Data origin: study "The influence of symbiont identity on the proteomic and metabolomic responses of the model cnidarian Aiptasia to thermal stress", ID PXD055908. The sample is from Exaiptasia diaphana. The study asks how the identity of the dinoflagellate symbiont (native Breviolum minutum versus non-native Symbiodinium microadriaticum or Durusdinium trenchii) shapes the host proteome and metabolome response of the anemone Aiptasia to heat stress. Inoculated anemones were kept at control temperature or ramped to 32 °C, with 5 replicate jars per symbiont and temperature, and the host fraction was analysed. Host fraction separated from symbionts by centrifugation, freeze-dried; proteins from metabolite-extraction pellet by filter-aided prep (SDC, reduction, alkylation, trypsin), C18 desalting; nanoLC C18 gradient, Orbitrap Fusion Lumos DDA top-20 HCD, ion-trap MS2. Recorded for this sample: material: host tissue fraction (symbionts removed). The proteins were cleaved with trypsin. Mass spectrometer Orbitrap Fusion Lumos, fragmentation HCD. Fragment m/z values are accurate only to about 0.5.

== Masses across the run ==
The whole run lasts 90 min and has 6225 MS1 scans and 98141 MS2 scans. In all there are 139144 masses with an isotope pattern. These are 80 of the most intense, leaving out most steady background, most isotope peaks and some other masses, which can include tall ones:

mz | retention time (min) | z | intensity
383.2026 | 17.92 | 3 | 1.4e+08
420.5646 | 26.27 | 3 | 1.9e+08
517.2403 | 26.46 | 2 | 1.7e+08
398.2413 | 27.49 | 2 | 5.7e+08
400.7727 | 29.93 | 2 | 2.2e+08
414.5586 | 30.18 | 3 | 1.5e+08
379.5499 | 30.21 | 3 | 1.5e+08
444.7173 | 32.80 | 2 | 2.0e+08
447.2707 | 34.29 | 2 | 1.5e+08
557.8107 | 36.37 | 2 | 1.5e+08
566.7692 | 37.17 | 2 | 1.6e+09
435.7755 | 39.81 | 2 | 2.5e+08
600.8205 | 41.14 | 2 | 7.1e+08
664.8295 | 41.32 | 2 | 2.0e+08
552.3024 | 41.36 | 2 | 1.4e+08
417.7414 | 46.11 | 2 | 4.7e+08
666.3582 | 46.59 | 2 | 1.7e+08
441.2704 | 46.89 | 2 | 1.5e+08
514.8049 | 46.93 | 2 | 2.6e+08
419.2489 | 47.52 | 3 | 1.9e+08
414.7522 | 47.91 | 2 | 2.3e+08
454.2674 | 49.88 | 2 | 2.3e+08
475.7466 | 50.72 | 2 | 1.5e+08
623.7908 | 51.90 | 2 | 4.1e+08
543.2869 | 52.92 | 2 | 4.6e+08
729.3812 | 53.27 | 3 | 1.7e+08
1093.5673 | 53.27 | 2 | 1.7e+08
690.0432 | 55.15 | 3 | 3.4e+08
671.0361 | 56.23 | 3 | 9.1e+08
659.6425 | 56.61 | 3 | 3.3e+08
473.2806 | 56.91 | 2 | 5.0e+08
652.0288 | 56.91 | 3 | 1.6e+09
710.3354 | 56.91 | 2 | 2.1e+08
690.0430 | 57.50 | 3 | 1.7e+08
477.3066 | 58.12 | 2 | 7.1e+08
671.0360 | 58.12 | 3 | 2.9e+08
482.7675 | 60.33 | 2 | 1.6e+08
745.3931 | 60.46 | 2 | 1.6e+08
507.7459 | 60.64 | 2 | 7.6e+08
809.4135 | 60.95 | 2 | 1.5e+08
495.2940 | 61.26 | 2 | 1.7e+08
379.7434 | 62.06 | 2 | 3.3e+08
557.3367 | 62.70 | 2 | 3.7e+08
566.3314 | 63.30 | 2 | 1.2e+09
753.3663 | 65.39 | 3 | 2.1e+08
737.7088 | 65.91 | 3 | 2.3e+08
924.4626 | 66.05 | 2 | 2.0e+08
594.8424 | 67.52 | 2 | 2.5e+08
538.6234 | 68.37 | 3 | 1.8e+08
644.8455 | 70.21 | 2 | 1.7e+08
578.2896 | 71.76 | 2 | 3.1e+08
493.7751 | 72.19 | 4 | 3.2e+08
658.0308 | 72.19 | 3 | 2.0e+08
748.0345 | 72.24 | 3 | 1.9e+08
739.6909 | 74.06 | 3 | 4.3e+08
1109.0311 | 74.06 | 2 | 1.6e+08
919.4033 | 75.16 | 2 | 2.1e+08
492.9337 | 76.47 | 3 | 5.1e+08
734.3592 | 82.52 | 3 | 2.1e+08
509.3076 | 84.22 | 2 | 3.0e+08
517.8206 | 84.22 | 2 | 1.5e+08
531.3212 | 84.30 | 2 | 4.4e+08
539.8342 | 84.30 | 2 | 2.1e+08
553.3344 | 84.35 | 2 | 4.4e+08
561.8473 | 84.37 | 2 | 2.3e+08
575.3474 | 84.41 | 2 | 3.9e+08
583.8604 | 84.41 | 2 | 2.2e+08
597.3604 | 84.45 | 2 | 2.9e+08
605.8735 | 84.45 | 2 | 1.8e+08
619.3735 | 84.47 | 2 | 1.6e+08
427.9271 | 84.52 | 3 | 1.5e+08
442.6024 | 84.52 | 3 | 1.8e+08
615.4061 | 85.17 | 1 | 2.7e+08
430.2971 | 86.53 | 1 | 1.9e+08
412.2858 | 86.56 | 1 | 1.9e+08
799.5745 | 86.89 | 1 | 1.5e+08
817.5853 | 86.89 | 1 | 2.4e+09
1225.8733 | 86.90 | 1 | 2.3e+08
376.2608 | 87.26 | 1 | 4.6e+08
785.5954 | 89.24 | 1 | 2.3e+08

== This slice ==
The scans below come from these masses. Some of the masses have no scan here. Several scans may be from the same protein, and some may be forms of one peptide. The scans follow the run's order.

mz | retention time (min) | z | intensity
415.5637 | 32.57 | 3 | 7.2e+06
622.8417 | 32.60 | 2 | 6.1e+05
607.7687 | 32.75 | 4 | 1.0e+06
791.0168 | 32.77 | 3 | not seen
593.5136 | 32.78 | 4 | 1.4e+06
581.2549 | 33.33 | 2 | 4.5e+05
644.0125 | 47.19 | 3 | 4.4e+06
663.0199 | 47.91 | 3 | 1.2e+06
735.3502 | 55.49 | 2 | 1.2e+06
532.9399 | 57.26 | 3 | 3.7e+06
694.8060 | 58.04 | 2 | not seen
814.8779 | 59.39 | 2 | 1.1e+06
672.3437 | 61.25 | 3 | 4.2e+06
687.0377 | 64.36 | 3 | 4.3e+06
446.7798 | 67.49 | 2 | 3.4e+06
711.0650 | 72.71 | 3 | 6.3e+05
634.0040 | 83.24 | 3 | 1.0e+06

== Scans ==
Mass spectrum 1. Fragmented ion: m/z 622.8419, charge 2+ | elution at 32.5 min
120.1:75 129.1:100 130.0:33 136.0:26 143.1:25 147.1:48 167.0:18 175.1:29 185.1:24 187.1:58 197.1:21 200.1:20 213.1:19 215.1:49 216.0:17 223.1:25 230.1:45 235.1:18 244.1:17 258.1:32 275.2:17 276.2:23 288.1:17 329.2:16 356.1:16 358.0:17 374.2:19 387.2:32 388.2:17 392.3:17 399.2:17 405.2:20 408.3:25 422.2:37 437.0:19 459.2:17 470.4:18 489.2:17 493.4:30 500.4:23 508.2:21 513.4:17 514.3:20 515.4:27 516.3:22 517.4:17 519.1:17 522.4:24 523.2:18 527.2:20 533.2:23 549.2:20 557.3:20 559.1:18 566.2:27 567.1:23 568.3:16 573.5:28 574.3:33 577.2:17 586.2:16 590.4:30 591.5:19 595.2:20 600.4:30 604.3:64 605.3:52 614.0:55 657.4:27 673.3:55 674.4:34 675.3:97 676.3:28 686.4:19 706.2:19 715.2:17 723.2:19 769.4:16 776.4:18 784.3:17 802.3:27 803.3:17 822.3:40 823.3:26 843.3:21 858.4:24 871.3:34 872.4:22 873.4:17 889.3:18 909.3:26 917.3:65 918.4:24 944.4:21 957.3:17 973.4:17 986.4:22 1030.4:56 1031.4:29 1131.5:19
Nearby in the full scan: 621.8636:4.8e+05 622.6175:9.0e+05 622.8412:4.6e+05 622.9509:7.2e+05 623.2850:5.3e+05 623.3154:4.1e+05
Plausible peptides:
  LTLDEPSDVKK [99%]
Marked peaks: 129.1 y1-H2O; 147.1 y1; 187.1 a2; 197.1 b2-H2O; 215.1 b2; 258.1 y2-NH3; 275.2 y2; 374.2 y3; 459.2 y8^2; 489.2 y4; 614.0 p-H2O^2; 673.3 y6; 802.3 y7; 803.3 y7 iso1; 871.3 b8; 872.4 b8 iso1; 917.3 y8; 918.4 y8 iso1; 1030.4 y9; 1031.4 y9 iso1; 1131.5 y10

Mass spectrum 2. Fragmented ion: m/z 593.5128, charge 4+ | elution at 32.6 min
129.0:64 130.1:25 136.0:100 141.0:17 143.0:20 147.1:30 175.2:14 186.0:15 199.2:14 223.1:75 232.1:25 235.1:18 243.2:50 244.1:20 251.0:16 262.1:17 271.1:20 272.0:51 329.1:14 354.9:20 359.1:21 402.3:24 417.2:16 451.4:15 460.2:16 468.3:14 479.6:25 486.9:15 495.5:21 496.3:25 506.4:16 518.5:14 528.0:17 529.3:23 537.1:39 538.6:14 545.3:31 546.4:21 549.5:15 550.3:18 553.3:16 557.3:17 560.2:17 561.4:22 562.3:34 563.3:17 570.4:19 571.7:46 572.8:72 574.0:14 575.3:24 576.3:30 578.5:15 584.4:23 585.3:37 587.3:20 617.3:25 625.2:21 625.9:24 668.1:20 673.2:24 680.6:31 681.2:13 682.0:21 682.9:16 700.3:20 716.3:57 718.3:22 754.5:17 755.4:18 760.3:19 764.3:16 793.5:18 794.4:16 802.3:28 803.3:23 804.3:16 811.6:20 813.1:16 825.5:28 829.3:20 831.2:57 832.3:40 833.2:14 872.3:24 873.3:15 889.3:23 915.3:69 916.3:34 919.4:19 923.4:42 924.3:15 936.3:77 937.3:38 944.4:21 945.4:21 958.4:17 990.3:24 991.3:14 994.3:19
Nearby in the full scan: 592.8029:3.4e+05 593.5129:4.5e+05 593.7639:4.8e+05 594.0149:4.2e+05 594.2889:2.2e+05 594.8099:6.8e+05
Plausible peptides:
  TQHEDGYYQC[+57.0215]VASNGVGKDDK [99%]
Marked peaks: 129.0 y1-H2O; 136.0 immonium Y; 147.1 y1; 262.1 y2; 545.3 y11^2; 562.3 y5; 625.2 y12^2; 668.1 b6; 718.3 y7; 831.2 b7; 919.4 y9; 990.3 y10; 991.3 y10 iso1; 994.3 b8

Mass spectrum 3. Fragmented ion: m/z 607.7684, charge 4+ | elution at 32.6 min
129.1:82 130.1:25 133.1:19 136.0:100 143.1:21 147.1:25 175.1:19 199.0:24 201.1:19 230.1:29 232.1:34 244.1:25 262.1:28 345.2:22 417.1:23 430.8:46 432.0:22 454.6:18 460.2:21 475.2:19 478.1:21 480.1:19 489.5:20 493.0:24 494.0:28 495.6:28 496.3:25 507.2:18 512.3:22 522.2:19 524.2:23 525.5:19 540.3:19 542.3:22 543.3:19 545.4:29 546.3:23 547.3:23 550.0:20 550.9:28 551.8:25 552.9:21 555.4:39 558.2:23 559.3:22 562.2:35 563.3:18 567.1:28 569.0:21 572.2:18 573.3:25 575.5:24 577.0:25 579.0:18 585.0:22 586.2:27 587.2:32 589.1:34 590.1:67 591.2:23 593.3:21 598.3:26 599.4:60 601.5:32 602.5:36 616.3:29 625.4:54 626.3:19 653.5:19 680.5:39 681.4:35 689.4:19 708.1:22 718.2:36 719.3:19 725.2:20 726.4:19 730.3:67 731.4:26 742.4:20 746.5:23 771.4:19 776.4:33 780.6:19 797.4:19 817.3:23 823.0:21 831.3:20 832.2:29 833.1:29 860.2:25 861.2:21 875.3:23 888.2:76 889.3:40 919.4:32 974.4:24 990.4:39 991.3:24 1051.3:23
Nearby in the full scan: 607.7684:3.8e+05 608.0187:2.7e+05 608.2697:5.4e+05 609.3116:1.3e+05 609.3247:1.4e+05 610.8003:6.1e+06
Plausible peptides:
  TQH[+57.0215]EDGYYQC[+57.0215]VASNGVGKDDK [30%]
  TQHED[+57.0215]GYYQC[+57.0215]VASNGVGKDDK [25%]
  TQHE[+57.0215]DGYYQC[+57.0215]VASNGVGKDDK [10%]
The peaks do not settle the modification site.
Marked peaks for the first candidate: 136.0 immonium Y; 147.1 y1; 230.1 b2; 244.1 y2-H2O; 262.1 y2; 495.6 y10^2; 545.4 y11^2; 562.2 y5; 590.1 b9^2; 625.4 y12^2; 689.4 y13^2; 708.1 b6-NH3; 718.2 y7; 719.3 y7 iso1; 725.2 b6; 776.4 y20^3; 888.2 b7; 889.3 b7 iso1; 919.4 y9; 990.4 y10; 991.3 y10 iso1; 1051.3 b8

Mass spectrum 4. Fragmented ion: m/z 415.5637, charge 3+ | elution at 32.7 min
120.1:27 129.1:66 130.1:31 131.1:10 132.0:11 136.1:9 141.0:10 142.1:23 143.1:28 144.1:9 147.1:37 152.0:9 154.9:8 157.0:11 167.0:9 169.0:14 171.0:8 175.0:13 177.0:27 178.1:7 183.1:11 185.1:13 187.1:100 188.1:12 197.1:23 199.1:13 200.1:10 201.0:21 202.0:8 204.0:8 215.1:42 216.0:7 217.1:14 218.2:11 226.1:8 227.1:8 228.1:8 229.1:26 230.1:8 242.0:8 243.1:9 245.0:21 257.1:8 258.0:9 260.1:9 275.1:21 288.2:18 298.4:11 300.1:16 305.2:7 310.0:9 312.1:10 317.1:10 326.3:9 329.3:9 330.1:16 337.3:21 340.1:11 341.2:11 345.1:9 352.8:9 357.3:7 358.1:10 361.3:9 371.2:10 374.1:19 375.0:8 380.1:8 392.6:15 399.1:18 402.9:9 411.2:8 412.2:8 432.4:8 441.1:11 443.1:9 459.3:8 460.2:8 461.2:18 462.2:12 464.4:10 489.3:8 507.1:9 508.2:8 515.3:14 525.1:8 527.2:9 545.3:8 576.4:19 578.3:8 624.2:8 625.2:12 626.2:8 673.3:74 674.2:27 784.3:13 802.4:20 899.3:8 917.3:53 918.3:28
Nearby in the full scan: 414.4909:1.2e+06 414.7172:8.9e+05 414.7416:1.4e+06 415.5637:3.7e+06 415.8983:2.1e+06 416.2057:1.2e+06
The same neutral mass as scan 1, at another charge and at about the same time. Shared peaks include that scan's y1, y2, y3, y4, y6, y7, y8 and y8^2.
Plausible peptides:
  LTLDEPSDVKK [99%]
Marked peaks: 129.1 y1-H2O; 147.1 y1; 187.1 a2; 197.1 b2-H2O; 215.1 b2; 257.1 y2-H2O; 275.1 y2; 337.3 y6^2; 374.1 y3; 459.3 y8^2; 489.3 y4; 673.3 y6; 674.2 y6 iso1; 802.4 y7; 917.3 y8; 918.3 y8 iso1

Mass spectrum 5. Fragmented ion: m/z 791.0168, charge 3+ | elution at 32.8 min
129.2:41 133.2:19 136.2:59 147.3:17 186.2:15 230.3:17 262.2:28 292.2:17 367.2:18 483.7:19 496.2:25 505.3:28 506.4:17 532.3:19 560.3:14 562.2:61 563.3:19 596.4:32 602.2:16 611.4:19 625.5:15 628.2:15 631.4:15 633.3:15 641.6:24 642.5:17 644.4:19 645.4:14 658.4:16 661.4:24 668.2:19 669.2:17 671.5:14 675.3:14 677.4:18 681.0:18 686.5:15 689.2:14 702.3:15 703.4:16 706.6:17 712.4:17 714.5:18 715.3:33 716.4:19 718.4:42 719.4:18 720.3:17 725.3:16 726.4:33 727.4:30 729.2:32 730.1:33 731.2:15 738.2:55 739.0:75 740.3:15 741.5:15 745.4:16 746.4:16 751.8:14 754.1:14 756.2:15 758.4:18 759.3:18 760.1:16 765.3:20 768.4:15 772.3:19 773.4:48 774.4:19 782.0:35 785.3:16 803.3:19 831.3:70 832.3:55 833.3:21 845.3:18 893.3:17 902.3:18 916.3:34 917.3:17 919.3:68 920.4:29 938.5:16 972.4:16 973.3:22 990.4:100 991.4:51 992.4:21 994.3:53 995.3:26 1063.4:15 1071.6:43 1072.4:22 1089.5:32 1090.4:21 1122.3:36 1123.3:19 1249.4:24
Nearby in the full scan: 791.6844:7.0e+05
The same neutral mass as scan 2, in a different charge state and at about the same time. The peaks in common include that scan's b6, b7, b8, y5, y7, y9, y10 and y12^2.
Plausible peptides:
  TQHEDGYYQC[+57.0215]VASNGVGKDDK [99%]
Marked peaks: 496.2 b4 or y10^2; 505.3 y4; 562.2 y5; 563.3 y5 iso1; 625.5 y12^2; 641.6 b10^2; 668.2 b6; 689.2 y13^2; 718.4 y7; 719.4 y7 iso1; 831.3 b7; 832.3 y8; 833.3 y8 iso1; 902.3 y9-NH3; 919.3 y9; 920.4 y9 iso1; 938.5 y17^2; 990.4 y10; 991.4 y10 iso1; 994.3 b8; 995.3 b8 iso1; 1071.6 y19^2; 1089.5 y11; 1090.4 y11 iso1; 1122.3 b9; 1123.3 b9 iso1; 1249.4 y12

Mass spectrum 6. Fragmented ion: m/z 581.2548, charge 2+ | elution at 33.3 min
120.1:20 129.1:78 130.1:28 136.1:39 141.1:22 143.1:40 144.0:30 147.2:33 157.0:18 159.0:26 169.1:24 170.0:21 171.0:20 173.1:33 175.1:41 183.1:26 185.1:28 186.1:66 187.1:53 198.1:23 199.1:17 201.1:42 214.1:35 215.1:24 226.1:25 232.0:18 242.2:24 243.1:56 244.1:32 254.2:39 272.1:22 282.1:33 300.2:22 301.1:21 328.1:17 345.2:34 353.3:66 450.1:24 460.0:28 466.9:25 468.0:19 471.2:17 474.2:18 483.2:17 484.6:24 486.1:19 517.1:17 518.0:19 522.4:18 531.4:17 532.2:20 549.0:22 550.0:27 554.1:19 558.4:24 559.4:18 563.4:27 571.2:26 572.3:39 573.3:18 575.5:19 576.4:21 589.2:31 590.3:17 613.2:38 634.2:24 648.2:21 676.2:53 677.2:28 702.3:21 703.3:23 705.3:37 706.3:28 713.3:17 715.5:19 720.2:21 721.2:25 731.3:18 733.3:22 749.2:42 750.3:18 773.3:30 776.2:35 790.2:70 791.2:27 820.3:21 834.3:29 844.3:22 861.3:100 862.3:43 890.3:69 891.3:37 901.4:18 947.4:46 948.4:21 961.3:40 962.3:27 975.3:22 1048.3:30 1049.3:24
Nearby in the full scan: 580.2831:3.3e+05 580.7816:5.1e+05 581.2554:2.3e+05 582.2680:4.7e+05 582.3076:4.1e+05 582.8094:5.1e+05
Plausible peptides:
  LSANYYC[+57.0215]DR [99%]
Marked peaks: 136.1 immonium Y; 157.0 y1-H2O; 173.1 a2; 175.1 y1; 183.1 b2-H2O; 201.1 b2; 254.2 b3-H2O; 272.1 b3; 450.1 y3; 532.2 b5-NH3; 572.3 p-H2O^2; 613.2 y4; 776.2 y5; 890.3 y6; 891.3 y6 iso1; 961.3 y7; 962.3 y7 iso1; 1048.3 y8; 1049.3 y8 iso1

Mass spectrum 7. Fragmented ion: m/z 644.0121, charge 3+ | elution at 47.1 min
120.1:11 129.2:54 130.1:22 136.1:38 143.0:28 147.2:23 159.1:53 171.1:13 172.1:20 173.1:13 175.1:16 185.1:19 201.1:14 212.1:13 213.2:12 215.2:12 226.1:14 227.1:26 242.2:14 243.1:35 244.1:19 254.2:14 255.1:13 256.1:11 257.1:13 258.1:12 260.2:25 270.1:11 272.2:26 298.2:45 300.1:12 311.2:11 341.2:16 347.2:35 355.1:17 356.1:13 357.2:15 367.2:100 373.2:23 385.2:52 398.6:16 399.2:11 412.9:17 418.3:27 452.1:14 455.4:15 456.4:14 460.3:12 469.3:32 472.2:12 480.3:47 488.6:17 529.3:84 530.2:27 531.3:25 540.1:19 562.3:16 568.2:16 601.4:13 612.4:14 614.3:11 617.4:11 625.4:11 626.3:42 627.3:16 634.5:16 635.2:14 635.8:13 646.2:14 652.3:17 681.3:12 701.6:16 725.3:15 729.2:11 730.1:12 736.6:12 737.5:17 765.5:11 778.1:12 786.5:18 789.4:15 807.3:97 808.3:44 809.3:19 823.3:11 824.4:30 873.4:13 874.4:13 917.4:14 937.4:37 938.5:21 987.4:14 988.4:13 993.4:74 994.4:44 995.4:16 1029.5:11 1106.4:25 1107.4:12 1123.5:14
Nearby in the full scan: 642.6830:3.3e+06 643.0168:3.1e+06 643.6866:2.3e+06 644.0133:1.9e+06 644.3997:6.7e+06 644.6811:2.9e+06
Plausible peptides:
  KKPNEQVLWYDGVTPR [99%]
Marked peaks: 129.2 b2^2; 136.1 immonium Y; 159.1 immonium W; 175.1 y1; 257.1 b2; 272.2 y2; 373.2 y3; 469.3 b8^2; 472.2 y4; 529.3 y5; 530.2 y5 iso1; 562.3 b9^2; 701.6 b11^2; 725.3 b6; 807.3 y7; 808.3 y7 iso1; 824.4 b7; 937.4 b8; 938.5 b8 iso1; 993.4 y8; 994.4 y8 iso1; 1106.4 y9; 1107.4 y9 iso1; 1123.5 b9

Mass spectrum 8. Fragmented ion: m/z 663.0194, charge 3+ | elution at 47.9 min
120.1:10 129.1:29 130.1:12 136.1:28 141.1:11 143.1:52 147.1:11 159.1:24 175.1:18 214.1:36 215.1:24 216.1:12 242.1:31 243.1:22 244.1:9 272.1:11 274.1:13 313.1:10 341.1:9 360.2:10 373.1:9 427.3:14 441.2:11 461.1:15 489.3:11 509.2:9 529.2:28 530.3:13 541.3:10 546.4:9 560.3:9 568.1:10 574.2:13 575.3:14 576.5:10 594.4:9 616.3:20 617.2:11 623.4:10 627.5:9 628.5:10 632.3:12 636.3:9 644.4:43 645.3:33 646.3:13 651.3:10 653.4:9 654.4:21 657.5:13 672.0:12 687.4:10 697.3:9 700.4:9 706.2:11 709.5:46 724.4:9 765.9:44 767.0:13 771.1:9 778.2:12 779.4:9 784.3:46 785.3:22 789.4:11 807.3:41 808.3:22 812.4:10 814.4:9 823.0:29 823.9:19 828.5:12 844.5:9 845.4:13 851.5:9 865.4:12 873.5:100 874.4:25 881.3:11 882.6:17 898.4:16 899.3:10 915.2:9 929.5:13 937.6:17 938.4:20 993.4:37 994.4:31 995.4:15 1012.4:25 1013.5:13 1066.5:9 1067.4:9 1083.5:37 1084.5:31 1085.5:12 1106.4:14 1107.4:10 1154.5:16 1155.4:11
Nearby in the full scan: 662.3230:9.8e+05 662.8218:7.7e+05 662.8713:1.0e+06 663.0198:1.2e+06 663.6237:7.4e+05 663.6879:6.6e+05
Against scan 7, the neutral mass is about 57.02 Da heavier. Recurring here: that scan's b2^2, y1, y2, y3, y5, y7, y8 and y9. Moved by the same mass: that scan's b7 to 881.3.
Plausible peptides:
  KKPNE[+57.0215]QVLWYDGVTPR [60%]
  KK[+57.0215]PNEQVLWYDGVTPR [10%]
The peaks do not settle the modification site.
Marked peaks for the first candidate: 129.1 b2^2; 136.1 immonium Y; 159.1 immonium W; 175.1 y1; 272.1 y2; 373.1 y3; 441.2 b7^2; 529.2 y5; 636.3 b5-H2O; 644.4 y6; 807.3 y7; 808.3 y7 iso1; 881.3 b7; 993.4 y8; 1106.4 y9; 1107.4 y9 iso1

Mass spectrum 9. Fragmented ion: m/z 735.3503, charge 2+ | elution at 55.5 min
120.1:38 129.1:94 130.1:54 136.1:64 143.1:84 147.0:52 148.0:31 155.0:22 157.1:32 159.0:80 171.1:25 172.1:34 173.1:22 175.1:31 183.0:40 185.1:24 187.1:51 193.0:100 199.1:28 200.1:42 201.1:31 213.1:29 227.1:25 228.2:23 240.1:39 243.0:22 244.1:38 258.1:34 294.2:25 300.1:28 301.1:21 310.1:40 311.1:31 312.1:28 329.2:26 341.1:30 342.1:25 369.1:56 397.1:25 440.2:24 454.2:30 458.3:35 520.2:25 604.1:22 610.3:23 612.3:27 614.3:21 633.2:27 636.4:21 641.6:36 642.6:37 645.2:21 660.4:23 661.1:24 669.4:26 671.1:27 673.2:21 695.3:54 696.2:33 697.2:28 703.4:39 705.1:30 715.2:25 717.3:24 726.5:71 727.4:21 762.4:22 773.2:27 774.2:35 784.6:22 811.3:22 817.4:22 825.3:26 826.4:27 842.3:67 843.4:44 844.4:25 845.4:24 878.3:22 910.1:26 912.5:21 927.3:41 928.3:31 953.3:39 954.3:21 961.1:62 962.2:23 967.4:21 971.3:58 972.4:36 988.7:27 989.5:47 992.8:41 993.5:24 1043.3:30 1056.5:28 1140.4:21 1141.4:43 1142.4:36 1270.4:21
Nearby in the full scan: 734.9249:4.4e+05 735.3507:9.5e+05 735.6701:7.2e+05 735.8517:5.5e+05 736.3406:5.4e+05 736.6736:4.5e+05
Plausible peptides:
  QAEGLEFGNDVYK [99%]
Marked peaks: 120.1 immonium F; 129.1 y1-H2O; 136.1 immonium Y; 147.0 y1; 172.1 a2; 183.0 b2-NH3; 200.1 b2; 310.1 y2; 329.2 b3; 369.1 b4-NH3; 610.3 b6-H2O; 695.3 y6; 726.5 p-H2O^2; 825.3 y7-NH3; 842.3 y7; 843.4 y7 iso1; 971.3 y8; 972.4 y8 iso1; 1043.3 b10-H2O; 1141.4 y10; 1142.4 y10 iso1; 1270.4 y11

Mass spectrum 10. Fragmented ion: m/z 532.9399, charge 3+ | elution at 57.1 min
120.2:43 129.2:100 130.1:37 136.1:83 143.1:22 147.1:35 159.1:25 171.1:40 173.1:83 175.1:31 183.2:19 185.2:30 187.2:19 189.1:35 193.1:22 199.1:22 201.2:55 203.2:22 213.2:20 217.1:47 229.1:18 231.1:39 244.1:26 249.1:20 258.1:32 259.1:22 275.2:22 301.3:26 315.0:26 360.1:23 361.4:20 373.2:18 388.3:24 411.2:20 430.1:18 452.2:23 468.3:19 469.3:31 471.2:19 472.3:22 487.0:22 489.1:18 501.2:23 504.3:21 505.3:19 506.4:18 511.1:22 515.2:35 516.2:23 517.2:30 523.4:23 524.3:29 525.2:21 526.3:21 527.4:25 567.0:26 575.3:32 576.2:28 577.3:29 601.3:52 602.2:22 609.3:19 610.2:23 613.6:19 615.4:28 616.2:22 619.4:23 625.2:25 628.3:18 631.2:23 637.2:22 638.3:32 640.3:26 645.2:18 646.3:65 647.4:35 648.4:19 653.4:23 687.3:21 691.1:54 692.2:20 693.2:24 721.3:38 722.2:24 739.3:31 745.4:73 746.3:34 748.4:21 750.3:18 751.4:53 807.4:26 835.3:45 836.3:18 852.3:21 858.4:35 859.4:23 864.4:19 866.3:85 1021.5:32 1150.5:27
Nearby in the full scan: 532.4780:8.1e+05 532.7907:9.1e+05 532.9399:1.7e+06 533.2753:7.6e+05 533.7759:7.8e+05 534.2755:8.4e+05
Plausible peptides:
  TDTEEYLVEEIKK [99%]
Marked peaks: 136.1 immonium Y; 147.1 y1; 189.1 a2; 199.1 b2-H2O; 217.1 b2; 275.2 y2; 373.2 y6^2; 388.3 y3; 517.2 y4; 628.3 y5-H2O; 640.3 y10^2; 646.3 y5; 647.4 y5 iso1; 691.1 y11^2; 739.3 b6; 745.4 y6; 746.3 y6 iso1; 748.4 y12^2; 852.3 b7; 858.4 y7; 859.4 y7 iso1; 1021.5 y8; 1150.5 y9

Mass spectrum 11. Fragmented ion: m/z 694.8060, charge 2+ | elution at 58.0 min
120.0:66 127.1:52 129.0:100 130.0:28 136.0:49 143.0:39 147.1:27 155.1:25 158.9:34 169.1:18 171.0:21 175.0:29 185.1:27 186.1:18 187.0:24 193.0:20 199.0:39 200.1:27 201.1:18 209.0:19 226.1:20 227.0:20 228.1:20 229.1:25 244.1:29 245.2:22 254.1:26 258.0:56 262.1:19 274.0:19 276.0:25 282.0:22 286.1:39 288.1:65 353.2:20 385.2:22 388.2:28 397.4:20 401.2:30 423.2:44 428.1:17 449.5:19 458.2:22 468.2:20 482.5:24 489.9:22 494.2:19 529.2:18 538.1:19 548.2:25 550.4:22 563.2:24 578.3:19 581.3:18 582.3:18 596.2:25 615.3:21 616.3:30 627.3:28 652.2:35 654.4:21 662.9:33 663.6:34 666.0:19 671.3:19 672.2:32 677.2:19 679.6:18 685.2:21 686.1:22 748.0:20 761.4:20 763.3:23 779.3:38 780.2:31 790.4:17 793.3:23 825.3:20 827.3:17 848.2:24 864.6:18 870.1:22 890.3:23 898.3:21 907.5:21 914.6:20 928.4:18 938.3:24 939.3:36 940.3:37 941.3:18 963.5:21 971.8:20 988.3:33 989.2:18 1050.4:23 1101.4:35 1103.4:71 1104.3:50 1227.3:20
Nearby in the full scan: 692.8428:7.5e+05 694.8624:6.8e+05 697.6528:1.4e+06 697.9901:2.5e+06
Plausible peptides:
  VWDYETGDFEK [99%]
Marked peaks: 120.0 immonium F; 129.0 y1-H2O; 136.0 immonium Y; 147.1 y1; 158.9 immonium W; 258.0 a2; 276.0 y2; 286.1 b2; 401.2 b3; 423.2 y3; 825.3 y7; 988.3 y8; 989.2 y8 iso1; 1103.4 y9; 1104.3 y9 iso1

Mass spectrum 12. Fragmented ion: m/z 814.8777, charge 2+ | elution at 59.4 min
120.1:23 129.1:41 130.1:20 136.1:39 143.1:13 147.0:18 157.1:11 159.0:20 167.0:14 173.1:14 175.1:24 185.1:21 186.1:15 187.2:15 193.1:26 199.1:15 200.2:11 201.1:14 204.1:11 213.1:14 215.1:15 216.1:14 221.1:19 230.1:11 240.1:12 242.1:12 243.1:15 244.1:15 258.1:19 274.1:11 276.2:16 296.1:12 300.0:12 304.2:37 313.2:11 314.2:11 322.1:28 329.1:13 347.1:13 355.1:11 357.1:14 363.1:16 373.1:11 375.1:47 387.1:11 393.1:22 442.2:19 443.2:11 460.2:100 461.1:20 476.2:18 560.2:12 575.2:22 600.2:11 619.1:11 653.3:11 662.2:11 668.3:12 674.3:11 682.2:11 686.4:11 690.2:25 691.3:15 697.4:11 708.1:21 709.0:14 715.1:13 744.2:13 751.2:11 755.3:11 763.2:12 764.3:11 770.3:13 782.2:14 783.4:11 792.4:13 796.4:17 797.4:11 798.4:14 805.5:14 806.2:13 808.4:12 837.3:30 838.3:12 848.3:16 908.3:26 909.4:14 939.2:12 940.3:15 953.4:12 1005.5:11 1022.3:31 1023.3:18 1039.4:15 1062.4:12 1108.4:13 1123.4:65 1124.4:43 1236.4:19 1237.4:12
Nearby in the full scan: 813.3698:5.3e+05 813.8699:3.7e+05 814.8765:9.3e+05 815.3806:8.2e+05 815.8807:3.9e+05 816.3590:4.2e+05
Plausible peptides:
  GYTAITNAFDDPSEK [99%]
Marked peaks: 120.1 immonium F; 129.1 y1-H2O; 136.1 immonium Y; 147.0 y1; 221.1 b2; 258.1 y2-H2O; 276.2 y2; 304.2 b3-H2O; 322.1 b3; 363.1 y3; 375.1 b4-H2O; 393.1 b4; 442.2 y4-H2O; 460.2 y4; 461.1 y4 iso1; 575.2 y5; 690.2 y6; 792.4 b8; 837.3 y7; 838.3 y7 iso1; 908.3 y8; 909.4 y8 iso1; 1022.3 y9; 1023.3 y9 iso1; 1123.4 y10; 1124.4 y10 iso1; 1236.4 y11; 1237.4 y11 iso1

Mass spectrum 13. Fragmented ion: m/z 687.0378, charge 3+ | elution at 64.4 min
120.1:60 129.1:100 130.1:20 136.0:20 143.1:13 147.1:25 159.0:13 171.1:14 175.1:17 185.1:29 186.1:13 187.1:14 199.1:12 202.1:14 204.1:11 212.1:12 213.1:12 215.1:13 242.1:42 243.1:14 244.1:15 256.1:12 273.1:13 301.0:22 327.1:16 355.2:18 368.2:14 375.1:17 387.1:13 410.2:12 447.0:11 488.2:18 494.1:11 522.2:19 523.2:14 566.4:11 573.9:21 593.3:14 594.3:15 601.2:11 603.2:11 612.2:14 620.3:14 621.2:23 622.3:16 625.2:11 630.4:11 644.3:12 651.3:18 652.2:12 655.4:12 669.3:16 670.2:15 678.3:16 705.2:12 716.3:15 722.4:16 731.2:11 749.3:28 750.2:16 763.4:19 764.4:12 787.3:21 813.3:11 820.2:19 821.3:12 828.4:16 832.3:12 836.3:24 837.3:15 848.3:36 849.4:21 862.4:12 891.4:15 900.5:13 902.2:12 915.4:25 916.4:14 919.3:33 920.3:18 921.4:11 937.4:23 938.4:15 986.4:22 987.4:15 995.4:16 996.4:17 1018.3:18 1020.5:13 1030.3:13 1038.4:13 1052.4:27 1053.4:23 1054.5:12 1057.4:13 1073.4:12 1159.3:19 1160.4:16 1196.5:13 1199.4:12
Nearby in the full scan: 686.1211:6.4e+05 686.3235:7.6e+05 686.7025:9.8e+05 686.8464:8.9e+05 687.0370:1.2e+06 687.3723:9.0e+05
Plausible peptides:
  LKPGGYFVGTTTNAYELVK selected as M+1 [99%]
Marked peaks: 120.1 immonium F; 129.1 y1-H2O; 136.0 immonium Y; 147.1 y1; 242.1 b2; 488.2 y4; 651.3 y5; 722.4 y6; 763.4 b7; 764.4 b7 iso1; 836.3 y7; 837.3 y7 iso1; 862.4 b8; 919.3 b9; 920.3 b9 iso1; 937.4 y8; 938.4 y8 iso1; 1020.5 b10; 1038.4 y9; 1196.5 y11

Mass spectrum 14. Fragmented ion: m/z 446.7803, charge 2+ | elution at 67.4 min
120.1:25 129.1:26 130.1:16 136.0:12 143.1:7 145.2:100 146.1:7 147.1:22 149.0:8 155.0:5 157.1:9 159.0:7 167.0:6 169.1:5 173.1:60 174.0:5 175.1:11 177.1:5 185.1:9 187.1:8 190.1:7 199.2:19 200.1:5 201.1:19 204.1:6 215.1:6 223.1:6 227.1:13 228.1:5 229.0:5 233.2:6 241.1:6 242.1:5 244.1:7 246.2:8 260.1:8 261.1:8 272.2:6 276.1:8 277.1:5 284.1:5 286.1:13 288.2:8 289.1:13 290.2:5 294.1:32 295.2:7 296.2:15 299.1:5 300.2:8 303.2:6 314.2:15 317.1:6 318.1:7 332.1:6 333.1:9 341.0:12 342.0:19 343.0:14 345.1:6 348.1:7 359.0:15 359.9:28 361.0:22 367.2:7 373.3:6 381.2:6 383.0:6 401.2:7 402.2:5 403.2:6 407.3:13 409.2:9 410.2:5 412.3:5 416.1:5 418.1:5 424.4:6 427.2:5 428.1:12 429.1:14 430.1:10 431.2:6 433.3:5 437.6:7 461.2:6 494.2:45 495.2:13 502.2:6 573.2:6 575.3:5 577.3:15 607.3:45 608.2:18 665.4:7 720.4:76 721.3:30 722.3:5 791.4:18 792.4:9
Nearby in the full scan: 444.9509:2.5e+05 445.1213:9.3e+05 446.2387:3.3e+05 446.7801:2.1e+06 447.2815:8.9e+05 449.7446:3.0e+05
Plausible peptides:
  TALISLFK [99%]
Marked peaks: 120.1 immonium F; 129.1 y1-H2O; 145.2 a2; 147.1 y1; 155.0 b2-H2O; 173.1 b2; 276.1 y2-H2O; 286.1 b3; 294.1 y2; 381.2 b4-H2O; 407.3 y3; 494.2 y4; 495.2 y4 iso1; 607.3 y5; 608.2 y5 iso1; 720.4 y6; 721.3 y6 iso1; 791.4 y7; 792.4 y7 iso1

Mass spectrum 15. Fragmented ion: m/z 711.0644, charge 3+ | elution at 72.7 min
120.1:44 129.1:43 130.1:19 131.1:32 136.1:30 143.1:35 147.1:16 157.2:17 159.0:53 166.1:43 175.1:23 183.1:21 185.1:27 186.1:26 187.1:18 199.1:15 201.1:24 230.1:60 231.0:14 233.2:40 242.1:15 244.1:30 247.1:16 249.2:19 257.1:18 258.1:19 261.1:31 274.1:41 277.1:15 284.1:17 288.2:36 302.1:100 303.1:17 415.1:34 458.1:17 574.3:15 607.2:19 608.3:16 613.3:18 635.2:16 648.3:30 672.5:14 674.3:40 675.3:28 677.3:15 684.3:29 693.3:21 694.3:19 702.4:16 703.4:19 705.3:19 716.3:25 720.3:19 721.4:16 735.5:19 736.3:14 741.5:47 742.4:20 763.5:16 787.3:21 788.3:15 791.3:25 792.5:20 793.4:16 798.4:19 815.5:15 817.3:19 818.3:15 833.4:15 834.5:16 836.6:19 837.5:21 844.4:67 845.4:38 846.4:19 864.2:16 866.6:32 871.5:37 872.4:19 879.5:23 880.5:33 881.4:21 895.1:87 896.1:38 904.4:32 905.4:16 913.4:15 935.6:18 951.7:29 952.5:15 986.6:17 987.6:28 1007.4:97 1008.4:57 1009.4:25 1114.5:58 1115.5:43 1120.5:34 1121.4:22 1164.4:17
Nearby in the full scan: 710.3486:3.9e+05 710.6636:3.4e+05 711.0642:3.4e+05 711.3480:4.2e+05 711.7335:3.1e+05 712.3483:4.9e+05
Plausible peptides:
  SAALGFDGLGKPILAINSTTGK [99%]
Marked peaks: 120.1 immonium F; 129.1 y1-H2O; 131.1 a2; 147.1 y1; 159.0 b2; 230.1 b3; 415.1 y12^3; 607.2 y6; 705.3 p-H2O^3; 720.3 y7; 735.5 y15^2; 791.3 y8; 866.6 y17^2; 895.1 y18^2; 904.4 y9; 905.4 y9 iso1; 951.7 y19^2; 1114.5 y11 or b12

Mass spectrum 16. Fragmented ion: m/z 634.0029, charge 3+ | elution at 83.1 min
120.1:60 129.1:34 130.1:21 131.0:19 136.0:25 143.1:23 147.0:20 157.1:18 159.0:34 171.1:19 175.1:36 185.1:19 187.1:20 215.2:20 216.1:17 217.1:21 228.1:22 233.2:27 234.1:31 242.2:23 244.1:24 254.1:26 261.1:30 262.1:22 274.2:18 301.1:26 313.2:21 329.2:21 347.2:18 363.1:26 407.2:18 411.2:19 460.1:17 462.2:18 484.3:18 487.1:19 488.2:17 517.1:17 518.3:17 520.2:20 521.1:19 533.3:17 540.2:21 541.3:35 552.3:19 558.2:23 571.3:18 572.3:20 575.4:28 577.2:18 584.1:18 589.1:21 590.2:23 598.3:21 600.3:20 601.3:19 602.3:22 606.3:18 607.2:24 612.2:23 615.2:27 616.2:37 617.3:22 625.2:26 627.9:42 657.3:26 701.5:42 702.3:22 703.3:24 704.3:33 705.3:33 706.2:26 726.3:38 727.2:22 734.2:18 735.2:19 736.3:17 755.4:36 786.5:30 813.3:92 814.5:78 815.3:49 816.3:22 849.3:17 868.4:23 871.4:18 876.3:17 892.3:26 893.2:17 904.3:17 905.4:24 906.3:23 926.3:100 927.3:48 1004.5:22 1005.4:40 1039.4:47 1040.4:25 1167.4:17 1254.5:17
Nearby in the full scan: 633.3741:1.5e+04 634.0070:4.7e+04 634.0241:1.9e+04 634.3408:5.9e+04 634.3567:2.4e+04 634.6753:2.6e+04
Plausible peptides:
  GTIGGIFSQILSGEEHVR [99%]
Marked peaks: 120.1 immonium F; 159.0 b2; 175.1 y1; 244.1 a3; 254.1 b3-H2O; 274.2 y2; 407.2 y7^2; 411.2 y3; 520.2 y9^2; 540.2 y4; 616.2 b13^2; 701.5 y12^2; 726.3 y6; 727.2 y6 iso1; 786.5 y14^2; 813.3 y7; 871.4 y16^2; 926.3 y8; 927.3 y8 iso1; 1039.4 y9; 1040.4 y9 iso1; 1254.5 y11

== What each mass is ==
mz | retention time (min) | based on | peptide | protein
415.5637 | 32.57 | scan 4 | LTLDEPSDVKK | Neuroglian-like (A0A913YNL4)
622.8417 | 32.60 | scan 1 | LTLDEPSDVKK | Neuroglian-like (A0A913YNL4)
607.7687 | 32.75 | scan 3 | TQH[+57.0215]EDGYYQC[+57.0215]VASNGVGKDDK (only a guess) | Neuroglian-like (A0A913YNL4), if the peptide is right
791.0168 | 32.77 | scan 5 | TQHEDGYYQC[+57.0215]VASNGVGKDDK | Neuroglian-like (A0A913YNL4)
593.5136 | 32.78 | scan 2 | TQHEDGYYQC[+57.0215]VASNGVGKDDK | Neuroglian-like (A0A913YNL4)
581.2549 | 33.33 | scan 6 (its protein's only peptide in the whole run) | LSANYYC[+57.0215]DR | NADH dehydrogenase [ubiquinone] 1 alpha subcomplex subunit 7 (A0A913WSL0) (rests on one peptide)
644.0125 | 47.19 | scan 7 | KKPNEQVLWYDGVTPR | Neuroglian-like (A0A913YNL4)
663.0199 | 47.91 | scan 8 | KKPNE[+57.0215]QVLWYDGVTPR (uncertain) | Neuroglian-like (A0A913YNL4), if the peptide is right
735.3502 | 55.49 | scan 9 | QAEGLEFGNDVYK | mRNA cap guanine-N(7) methyltransferase (A0A913Y7Q0)
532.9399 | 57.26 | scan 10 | TDTEEYLVEEIKK | Apoptosis inhibitor 5 (A0A913XP75)
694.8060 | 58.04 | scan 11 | VWDYETGDFEK | PAC1-like LisH-like dimerisation domain-containing protein (A0A913YVT6)
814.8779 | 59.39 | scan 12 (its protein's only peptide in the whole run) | GYTAITNAFDDPSEK | MABP domain-containing protein (A0A913WZH3) (rests on one peptide)
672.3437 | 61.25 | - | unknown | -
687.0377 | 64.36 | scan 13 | LKPGGYFVGTTTNAYELVK selected as M+1 | mRNA cap guanine-N(7) methyltransferase (A0A913Y7Q0)
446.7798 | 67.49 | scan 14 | TALISLFK | Apoptosis inhibitor 5 (A0A913XP75)
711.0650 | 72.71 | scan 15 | SAALGFDGLGKPILAINSTTGK | Acetyl-CoA hydrolase (A0A913XLF5)
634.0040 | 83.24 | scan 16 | GTIGGIFSQILSGEEHVR | Apoptosis inhibitor 5 (A0A913XP75)

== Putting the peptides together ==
- Scans 1, 2, 4, 5 and 7: 3 peptides of Neuroglian-like (A0A913YNL4). These scans cover residues 34-44, 82-97 and 310-330 of its 1282 residues. Scans 3 and 8 may belong here too.
- Scans 9 and 13: 2 peptides of mRNA cap guanine-N(7) methyltransferase (A0A913Y7Q0). These scans cover residues 243-261 and 265-277 of its 516 residues.
- Scans 10, 14 and 16: 3 peptides of Apoptosis inhibitor 5 (A0A913XP75). These scans cover residues 121-128, 133-150 and 173-185 of its 547 residues.